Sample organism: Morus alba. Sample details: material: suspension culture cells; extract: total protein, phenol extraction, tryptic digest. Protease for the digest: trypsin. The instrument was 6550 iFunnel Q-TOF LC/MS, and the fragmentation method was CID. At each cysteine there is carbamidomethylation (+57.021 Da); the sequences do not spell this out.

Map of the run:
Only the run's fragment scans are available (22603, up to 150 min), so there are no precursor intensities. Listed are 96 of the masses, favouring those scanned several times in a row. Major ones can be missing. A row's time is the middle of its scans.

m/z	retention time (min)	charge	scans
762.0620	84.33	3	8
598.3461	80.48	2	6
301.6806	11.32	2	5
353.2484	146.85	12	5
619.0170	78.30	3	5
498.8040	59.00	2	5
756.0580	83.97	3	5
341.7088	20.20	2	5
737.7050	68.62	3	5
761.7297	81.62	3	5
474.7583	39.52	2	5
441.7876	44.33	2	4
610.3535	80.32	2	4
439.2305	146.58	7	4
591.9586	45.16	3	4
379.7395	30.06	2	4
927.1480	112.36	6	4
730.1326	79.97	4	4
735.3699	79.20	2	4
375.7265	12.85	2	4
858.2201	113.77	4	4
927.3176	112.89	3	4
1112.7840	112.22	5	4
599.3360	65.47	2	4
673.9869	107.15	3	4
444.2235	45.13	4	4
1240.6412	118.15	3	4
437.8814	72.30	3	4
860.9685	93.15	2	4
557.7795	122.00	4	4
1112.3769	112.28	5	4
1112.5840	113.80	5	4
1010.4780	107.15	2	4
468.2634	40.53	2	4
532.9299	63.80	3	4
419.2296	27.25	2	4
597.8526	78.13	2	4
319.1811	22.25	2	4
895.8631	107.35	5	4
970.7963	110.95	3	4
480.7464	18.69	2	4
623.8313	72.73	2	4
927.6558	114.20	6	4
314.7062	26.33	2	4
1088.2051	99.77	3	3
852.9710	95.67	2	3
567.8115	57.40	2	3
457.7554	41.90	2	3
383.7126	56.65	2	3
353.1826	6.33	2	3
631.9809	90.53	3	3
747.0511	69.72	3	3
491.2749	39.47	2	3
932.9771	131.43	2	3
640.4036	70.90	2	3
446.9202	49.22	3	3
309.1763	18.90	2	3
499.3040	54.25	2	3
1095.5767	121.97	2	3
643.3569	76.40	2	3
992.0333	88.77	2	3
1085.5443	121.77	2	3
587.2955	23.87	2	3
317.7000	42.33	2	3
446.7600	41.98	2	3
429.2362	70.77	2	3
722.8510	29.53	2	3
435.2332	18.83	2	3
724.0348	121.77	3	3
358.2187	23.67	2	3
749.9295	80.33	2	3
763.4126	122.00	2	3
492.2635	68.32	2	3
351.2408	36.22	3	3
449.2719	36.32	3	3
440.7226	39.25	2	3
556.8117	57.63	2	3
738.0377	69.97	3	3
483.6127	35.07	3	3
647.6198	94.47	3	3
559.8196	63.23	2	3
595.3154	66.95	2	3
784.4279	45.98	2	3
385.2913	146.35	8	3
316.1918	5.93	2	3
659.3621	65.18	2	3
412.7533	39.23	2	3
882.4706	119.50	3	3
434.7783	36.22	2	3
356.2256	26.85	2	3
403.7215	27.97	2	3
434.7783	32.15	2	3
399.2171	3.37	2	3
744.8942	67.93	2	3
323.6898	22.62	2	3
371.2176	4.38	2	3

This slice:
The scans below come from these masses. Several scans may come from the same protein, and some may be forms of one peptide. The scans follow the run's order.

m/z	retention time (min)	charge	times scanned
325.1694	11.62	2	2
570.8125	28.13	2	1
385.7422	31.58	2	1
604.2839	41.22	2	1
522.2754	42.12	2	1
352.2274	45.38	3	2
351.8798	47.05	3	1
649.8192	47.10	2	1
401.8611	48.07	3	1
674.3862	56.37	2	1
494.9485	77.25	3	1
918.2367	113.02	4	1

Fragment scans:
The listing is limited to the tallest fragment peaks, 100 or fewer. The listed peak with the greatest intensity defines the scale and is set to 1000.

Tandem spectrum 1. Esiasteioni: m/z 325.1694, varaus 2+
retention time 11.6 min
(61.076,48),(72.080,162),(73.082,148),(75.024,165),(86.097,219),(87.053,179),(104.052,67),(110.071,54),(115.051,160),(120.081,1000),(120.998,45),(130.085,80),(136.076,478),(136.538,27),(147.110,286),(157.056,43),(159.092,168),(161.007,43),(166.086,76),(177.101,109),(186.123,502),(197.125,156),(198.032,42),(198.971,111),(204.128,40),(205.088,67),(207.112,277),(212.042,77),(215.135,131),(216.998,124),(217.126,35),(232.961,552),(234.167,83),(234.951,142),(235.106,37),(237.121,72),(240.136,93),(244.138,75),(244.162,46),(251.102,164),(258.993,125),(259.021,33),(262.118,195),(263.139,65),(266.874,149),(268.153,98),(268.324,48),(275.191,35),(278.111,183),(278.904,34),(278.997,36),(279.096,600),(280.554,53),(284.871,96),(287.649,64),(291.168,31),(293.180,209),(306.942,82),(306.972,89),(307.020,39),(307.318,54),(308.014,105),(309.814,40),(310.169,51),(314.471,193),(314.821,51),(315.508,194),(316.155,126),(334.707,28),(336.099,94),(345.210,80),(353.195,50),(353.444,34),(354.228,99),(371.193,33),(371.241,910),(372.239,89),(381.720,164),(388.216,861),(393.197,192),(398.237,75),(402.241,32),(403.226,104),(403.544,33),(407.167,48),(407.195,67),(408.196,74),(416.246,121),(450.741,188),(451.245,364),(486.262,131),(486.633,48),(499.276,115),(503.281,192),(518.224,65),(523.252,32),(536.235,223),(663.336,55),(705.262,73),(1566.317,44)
Candidate sequences:
1. GGFPSGK (uncertain)
Source protein: 5-methyltetrahydropteroyltriglutamate--homocysteine S-methyltransferase (L484_009365, W9R640, Morus notabilis), if the peptide is right
Matched peaks: {"115.051": "b2", "120.081": "imm. F", "130.085": "y1-17", "147.110": "y1", "186.123": "y2-18", "262.118": "b3", "287.649": "y6-18^2", "291.168": "y3", "371.193": "y4-17", "388.216": "y4"}

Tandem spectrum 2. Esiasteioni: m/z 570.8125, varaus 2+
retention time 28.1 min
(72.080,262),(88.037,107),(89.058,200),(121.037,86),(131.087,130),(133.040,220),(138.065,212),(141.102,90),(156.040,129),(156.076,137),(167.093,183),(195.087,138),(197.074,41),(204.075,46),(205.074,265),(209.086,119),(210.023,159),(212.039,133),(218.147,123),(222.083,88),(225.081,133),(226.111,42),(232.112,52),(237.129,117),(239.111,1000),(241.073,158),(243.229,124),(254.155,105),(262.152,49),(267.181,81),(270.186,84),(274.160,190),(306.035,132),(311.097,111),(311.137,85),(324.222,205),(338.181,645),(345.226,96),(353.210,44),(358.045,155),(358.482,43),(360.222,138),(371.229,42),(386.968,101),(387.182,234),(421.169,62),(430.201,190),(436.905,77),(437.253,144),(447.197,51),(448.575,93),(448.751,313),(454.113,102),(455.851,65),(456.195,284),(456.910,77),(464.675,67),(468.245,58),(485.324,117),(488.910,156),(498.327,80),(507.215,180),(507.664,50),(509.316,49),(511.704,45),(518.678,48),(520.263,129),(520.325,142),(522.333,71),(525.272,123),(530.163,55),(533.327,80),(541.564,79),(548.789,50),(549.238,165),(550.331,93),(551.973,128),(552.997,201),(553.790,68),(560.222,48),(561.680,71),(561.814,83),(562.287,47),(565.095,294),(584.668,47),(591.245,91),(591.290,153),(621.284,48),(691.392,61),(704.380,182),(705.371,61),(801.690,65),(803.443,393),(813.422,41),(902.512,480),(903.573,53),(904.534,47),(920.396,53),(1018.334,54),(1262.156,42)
Candidate sequences:
1. THVVLACVNK (secure)
Source protein: Proteasome subunit alpha type (L484_009012, W9RHL2, Morus notabilis)
Matched peaks: {"72.080": "imm. V", "239.111": "b2", "338.181": "b3", "360.222": "y3", "437.253": "b4", "520.263": "y4", "550.331": "b5", "561.814": "precursor-18^2", "591.290": "y5", "704.380": "y6", "803.443": "y7", "902.512": "y8"}

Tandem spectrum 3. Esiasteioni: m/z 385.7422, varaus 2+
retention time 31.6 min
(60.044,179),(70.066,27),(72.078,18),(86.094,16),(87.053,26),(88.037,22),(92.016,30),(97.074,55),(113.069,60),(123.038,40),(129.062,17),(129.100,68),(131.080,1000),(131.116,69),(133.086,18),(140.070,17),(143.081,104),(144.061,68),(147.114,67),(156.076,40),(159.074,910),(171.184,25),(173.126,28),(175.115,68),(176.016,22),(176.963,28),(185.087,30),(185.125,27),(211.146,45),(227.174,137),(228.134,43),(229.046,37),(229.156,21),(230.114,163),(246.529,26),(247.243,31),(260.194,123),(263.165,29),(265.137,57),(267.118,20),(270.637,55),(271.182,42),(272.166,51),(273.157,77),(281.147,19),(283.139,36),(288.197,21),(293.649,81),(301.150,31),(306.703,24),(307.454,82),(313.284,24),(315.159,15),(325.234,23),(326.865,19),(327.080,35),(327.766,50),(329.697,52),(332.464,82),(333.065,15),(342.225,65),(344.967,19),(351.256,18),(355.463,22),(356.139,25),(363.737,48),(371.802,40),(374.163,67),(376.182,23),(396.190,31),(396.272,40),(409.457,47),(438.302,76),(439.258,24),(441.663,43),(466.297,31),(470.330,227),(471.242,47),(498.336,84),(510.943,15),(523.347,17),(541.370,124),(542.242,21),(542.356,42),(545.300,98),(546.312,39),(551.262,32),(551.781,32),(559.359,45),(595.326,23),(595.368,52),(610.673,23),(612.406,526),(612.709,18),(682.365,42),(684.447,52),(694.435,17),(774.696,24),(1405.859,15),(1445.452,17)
Candidate sequences:
1. SAAAPLLK (secure)
Source protein: protein-L-isoaspartate(D-aspartate) O-methyltransferase (L484_018948, W9RSM5, Morus notabilis)
Matched peaks: {"60.044": "a1", "70.066": "imm. P", "86.094": "imm. L/I", "131.080": "a2", "143.081": "internal AA", "147.114": "y1", "159.074": "b2", "227.174": "internal LL", "230.114": "b3", "260.194": "y2", "273.157": "a4", "283.139": "b4-18", "301.150": "b4", "306.703": "y6^2", "342.225": "y7^2", "470.330": "y4", "541.370": "y5", "612.406": "y6"}

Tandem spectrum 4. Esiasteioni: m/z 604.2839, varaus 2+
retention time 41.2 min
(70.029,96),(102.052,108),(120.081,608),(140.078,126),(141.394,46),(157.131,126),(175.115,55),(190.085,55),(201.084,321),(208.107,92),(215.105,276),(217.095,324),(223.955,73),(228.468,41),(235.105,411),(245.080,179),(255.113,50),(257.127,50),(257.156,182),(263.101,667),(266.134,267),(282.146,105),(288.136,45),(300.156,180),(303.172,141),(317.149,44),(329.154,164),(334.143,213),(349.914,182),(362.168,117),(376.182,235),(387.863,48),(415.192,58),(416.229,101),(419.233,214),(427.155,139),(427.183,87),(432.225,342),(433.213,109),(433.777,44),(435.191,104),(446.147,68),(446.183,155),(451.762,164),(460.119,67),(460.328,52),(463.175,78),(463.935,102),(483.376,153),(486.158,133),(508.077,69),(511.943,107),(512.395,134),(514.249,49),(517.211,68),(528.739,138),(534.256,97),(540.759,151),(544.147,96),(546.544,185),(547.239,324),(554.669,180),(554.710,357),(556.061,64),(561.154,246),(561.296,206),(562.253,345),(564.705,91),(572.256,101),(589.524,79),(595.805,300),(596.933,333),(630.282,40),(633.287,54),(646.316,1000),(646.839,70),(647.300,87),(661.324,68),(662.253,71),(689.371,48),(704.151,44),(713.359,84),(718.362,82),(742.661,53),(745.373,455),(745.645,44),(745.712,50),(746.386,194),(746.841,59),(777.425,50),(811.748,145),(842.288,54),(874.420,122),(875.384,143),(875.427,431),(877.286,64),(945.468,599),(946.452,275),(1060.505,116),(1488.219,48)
Candidate sequences:
1. FDAEVVDEAGR (secure)
Source protein: Stress up-regulated Nod 19 protein (L484_011611, W9RZ49, Morus notabilis)
Matched peaks: {"120.081": "imm. F", "235.105": "a2", "263.101": "b2", "282.146": "internal AEV-18", "300.156": "internal AEV", "303.172": "y3", "334.143": "b3", "415.192": "y4-17", "432.225": "y4", "435.191": "a4", "463.175": "b4", "534.256": "a5", "547.239": "y5", "562.253": "b5", "646.316": "y6", "661.324": "b6", "745.373": "y7", "874.420": "y8", "945.468": "y9", "1060.505": "y10"}

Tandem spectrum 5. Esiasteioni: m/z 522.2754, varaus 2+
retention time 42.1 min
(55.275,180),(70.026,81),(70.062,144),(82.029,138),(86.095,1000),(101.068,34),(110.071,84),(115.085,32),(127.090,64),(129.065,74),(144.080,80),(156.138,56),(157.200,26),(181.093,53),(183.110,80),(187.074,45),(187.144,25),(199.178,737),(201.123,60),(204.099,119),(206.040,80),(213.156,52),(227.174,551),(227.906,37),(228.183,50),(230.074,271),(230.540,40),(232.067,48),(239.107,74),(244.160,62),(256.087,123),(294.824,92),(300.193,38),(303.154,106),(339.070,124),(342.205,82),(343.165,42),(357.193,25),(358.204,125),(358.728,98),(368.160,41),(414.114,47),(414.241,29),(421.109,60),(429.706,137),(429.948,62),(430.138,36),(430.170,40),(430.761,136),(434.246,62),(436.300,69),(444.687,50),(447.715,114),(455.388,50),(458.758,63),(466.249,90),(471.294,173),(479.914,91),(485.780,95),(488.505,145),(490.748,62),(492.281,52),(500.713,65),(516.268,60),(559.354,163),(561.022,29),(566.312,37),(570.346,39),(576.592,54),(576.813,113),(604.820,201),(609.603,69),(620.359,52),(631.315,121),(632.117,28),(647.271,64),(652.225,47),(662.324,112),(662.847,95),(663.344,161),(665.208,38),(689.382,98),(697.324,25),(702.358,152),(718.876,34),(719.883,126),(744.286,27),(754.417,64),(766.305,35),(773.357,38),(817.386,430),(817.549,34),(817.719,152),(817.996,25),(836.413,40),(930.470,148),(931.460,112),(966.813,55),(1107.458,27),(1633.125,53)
Candidate sequences:
1. LLDACINPK (probable)
Source protein: coproporphyrinogen oxidase (L484_012704, W9S1H4, Morus notabilis)
Matched peaks: {"86.095": "imm. L/I", "199.178": "a2", "227.174": "b2", "342.205": "b3", "343.165": "y6-17^2", "358.204": "y3", "471.294": "y4", "631.315": "y5", "702.358": "y6", "817.386": "y7", "930.470": "y8"}

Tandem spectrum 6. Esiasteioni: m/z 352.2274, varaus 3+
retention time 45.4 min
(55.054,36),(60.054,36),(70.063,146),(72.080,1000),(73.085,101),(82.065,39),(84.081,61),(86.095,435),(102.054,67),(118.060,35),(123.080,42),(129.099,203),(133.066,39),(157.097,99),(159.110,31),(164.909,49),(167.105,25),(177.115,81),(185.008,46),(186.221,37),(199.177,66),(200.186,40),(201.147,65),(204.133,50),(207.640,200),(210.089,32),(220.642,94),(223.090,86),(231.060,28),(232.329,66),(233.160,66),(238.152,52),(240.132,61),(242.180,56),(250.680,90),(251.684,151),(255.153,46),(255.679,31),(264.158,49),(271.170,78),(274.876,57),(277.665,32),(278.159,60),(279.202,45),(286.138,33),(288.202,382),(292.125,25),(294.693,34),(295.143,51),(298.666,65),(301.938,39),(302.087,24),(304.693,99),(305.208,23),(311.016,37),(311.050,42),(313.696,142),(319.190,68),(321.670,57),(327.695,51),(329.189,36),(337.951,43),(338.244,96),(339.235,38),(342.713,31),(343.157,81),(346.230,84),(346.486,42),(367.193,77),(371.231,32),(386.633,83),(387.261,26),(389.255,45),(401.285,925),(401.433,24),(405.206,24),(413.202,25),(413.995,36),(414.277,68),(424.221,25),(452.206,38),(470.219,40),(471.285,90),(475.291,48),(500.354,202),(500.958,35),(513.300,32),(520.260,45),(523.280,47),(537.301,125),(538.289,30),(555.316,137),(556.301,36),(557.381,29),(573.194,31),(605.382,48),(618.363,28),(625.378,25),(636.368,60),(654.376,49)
Candidate sequences:
1. GQRRGVLIR (favoured)
Source protein: Uncharacterized protein (L484_012443, W9R8X0, Morus notabilis), if the peptide is right
Matched peaks: {"72.080": "imm. V", "73.085": "imm. V isotope", "86.095": "imm. L/I", "157.097": "internal GV", "201.147": "y3^2", "250.680": "y4^2", "278.159": "b5^2", "288.202": "y2", "327.695": "b6^2", "401.285": "y3", "500.354": "y4", "537.301": "b5-18", "538.289": "b5-17", "555.316": "b5", "557.381": "y5", "636.368": "b6-18", "654.376": "b6"}

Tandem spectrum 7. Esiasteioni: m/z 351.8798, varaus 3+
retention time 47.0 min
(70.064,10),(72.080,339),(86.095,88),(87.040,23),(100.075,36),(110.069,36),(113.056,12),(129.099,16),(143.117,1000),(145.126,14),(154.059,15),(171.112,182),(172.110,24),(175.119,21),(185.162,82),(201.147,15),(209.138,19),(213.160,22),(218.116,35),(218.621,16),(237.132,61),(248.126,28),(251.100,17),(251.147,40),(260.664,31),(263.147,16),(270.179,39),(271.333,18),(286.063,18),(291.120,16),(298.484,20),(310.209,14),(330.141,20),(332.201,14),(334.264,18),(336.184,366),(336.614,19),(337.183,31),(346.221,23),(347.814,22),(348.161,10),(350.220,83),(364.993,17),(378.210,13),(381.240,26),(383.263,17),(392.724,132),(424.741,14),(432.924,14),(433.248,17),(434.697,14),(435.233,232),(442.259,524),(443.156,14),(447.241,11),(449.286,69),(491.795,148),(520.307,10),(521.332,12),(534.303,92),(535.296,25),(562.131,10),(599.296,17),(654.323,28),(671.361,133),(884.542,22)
Candidate sequences:
1. AVVIHVPYR (secure)
Source protein: 40S ribosomal protein S7 (L484_019950, W9R7J6, Morus notabilis)
Matched peaks: {"70.064": "imm. P", "72.080": "imm. V", "86.095": "imm. L/I", "110.069": "imm. H", "143.117": "a2", "171.112": "b2", "175.119": "y1", "185.162": "internal VI-28", "209.138": "internal HV-28", "213.160": "internal VI", "237.132": "internal HV", "251.147": "internal IH", "260.664": "b5^2", "270.179": "b3", "336.184": "y5^2", "350.220": "internal VIH", "383.263": "b4", "392.724": "y6^2", "435.233": "y3", "442.259": "y7^2", "449.286": "internal VVIH", "491.795": "y8^2", "534.303": "y4", "654.323": "y5-17", "671.361": "y5"}

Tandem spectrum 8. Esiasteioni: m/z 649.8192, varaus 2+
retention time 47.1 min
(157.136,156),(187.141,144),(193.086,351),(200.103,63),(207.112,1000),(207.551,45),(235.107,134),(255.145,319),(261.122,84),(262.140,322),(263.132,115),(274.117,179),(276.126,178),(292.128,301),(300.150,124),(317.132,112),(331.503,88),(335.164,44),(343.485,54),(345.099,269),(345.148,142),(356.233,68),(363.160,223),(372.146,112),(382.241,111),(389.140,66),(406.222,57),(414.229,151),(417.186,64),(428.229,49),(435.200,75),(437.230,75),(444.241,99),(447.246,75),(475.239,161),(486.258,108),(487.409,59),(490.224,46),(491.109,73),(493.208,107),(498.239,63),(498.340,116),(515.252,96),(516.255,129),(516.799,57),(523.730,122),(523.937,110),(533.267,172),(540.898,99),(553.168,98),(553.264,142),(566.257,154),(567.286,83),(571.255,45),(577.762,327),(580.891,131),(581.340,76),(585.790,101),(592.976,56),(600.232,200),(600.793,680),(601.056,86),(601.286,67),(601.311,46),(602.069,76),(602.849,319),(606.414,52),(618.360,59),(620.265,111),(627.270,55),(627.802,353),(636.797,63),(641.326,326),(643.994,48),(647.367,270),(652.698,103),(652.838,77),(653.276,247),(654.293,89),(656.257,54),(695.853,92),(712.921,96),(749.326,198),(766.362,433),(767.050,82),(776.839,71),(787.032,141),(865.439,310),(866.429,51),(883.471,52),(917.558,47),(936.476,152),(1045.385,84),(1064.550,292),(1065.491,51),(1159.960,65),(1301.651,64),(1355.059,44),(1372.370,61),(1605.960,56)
Candidate sequences:
1. SFGAAVIYNNDK (secure)
Source protein: Aquaporin PIP2-7 (L484_008370, W9RXC2, Morus notabilis)
Matched peaks: {"200.103": "internal GAA", "207.112": "a2", "235.107": "b2", "262.140": "y2", "274.117": "b3-18", "292.128": "b3", "363.160": "b4", "490.224": "y4", "515.252": "b6-18", "533.267": "b6", "766.362": "y6", "865.439": "y7", "936.476": "y8", "1064.550": "y10"}

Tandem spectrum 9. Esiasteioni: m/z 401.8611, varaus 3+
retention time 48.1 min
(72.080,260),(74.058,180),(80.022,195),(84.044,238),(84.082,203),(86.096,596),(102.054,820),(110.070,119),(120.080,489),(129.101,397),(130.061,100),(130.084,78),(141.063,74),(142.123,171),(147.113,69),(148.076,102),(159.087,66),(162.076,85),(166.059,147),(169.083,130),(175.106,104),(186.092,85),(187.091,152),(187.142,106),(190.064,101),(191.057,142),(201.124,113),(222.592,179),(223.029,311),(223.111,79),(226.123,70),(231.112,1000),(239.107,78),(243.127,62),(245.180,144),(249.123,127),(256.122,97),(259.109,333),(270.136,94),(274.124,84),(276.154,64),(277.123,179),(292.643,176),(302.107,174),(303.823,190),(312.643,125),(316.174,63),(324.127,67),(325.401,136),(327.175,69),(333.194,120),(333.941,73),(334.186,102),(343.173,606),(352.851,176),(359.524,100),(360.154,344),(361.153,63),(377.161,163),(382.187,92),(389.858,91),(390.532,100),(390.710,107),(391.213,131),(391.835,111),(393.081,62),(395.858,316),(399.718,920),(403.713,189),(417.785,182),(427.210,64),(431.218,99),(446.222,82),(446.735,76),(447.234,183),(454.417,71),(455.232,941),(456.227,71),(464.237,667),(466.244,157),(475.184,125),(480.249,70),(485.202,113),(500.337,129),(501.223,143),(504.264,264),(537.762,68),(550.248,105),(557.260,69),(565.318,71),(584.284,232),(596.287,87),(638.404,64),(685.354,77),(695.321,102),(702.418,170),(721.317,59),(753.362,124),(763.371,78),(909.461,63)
Candidate sequences:
1. EFELTHNWK (probable)
Source protein: Histone deacetylase HDT1 (L484_003291, W9R3F0, Morus notabilis)
Matched peaks: {"84.044": "imm. E-18", "84.082": "imm. K-17", "86.096": "imm. L/I", "102.054": "a1", "110.070": "imm. H", "120.080": "imm. F", "129.101": "y1-18", "147.113": "y1", "249.123": "a2", "259.109": "b2-18", "277.123": "b2", "333.194": "y2", "343.173": "y5^2", "390.710": "y6-18^2", "395.858": "precursor-18^3", "399.718": "y6^2", "447.234": "y3", "455.232": "y7-18^2", "464.237": "y7^2", "537.762": "y8^2", "584.284": "y4", "685.354": "y5", "909.461": "y7-18"}

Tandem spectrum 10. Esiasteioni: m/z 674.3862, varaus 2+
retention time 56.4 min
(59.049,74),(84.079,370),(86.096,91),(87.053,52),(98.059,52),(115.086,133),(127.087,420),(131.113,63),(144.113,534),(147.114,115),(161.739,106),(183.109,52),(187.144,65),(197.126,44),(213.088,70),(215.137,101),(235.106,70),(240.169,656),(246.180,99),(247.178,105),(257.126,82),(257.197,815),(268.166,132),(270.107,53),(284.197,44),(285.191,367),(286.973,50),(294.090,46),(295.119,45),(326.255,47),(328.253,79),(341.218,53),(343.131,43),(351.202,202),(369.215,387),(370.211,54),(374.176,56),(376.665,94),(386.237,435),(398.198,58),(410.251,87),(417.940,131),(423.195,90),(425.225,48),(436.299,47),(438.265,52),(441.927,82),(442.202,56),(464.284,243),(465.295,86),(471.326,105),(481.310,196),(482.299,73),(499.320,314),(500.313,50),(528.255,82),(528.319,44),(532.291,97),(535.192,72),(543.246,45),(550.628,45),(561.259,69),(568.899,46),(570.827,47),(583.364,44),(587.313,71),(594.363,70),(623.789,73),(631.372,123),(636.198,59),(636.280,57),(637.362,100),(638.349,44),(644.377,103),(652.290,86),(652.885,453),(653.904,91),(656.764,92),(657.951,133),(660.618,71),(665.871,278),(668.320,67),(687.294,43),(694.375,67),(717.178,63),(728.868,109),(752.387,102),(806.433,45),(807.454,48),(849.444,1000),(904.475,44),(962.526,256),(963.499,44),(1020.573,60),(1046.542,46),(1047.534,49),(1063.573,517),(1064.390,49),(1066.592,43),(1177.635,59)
Candidate sequences: no peptide assigned

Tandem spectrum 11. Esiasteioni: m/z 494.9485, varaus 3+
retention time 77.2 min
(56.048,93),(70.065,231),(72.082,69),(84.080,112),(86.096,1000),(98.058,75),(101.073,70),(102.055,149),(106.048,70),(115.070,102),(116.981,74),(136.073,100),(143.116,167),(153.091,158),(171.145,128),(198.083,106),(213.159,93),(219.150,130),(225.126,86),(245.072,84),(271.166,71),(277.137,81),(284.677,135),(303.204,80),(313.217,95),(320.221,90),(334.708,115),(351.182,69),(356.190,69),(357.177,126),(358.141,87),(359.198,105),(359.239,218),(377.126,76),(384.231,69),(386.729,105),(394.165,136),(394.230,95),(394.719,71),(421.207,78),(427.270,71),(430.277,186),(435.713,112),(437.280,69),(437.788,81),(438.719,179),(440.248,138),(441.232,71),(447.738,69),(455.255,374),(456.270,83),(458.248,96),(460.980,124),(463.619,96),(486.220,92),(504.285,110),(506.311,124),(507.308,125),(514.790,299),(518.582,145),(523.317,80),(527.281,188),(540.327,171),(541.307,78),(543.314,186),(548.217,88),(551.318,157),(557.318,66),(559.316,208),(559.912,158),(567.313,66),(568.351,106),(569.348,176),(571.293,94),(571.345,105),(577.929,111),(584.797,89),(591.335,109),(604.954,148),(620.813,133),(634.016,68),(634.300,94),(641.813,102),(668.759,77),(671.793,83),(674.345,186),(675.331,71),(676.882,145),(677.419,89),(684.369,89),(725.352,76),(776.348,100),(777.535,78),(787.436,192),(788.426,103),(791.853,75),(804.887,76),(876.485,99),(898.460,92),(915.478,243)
Candidate sequences:
1. AGINVIQIDEAALR (secure)
Source protein: a variant or close relative of 5-methyltetrahydropteroyltriglutamate--homocysteine S-methyltransferase (L484_009365, W9R640, Morus notabilis)
Matched peaks: {"72.082": "imm. V", "86.096": "imm. L/I", "101.073": "a2", "102.055": "imm. E", "356.190": "b4", "357.177": "internal QID", "359.239": "y3", "430.277": "y4", "455.255": "b5", "458.248": "y8^2", "486.220": "internal QIDE", "514.790": "y9^2", "541.307": "y5-18", "551.318": "b6-17", "559.316": "y5", "568.351": "b6", "674.345": "y6", "787.436": "y7", "898.460": "y8-17", "915.478": "y8"}

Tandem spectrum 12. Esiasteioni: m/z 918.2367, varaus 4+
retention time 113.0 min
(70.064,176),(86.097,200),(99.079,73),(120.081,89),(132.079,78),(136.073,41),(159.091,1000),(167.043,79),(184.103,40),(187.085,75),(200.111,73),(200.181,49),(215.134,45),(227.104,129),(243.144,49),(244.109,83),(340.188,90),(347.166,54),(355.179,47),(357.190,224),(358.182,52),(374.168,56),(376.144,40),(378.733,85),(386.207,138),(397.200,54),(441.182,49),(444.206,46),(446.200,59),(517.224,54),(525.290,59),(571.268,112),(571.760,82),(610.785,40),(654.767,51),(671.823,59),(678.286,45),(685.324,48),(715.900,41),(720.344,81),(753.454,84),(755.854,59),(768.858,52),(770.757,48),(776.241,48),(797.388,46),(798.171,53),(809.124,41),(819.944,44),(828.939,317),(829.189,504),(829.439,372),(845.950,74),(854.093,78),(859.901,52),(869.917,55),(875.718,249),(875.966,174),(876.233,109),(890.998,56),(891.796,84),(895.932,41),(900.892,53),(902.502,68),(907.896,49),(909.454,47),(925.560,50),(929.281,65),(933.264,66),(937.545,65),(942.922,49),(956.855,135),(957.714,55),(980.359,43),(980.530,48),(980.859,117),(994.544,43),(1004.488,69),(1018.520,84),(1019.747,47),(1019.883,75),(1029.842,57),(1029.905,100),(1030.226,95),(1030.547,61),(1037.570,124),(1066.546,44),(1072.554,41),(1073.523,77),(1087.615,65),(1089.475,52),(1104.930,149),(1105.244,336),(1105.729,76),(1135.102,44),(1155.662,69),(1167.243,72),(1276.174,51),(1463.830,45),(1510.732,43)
Candidate sequences: not identified

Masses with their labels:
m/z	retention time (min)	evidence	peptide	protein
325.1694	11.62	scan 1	GGFPSGK (uncertain)	5-methyltetrahydropteroyltriglutamate--homocysteine S-methyltransferase (W9R640), if the peptide is right
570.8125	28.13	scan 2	THVVLACVNK	Proteasome subunit alpha type (W9RHL2)
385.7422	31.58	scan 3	SAAAPLLK	protein-L-isoaspartate(D-aspartate) O-methyltransferase (W9RSM5)
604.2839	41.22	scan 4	FDAEVVDEAGR	Stress up-regulated Nod 19 protein (W9RZ49)
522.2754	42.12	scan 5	LLDACINPK	coproporphyrinogen oxidase (W9S1H4)
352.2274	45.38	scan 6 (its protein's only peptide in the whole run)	GQRRGVLIR (uncertain)	Uncharacterized protein (W9R8X0), if the peptide is right (rests on one peptide)
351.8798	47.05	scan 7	AVVIHVPYR	40S ribosomal protein S7 (W9R7J6)
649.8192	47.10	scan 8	SFGAAVIYNNDK	Aquaporin PIP2-7 (W9RXC2)
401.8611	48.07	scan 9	EFELTHNWK	Histone deacetylase HDT1 (W9R3F0)
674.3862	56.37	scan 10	unlabelled	-
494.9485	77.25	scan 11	AGINVIQIDEAALR	a variant or close relative of 5-methyltetrahydropteroyltriglutamate--homocysteine S-methyltransferase (W9R640)
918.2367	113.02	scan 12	unlabelled	-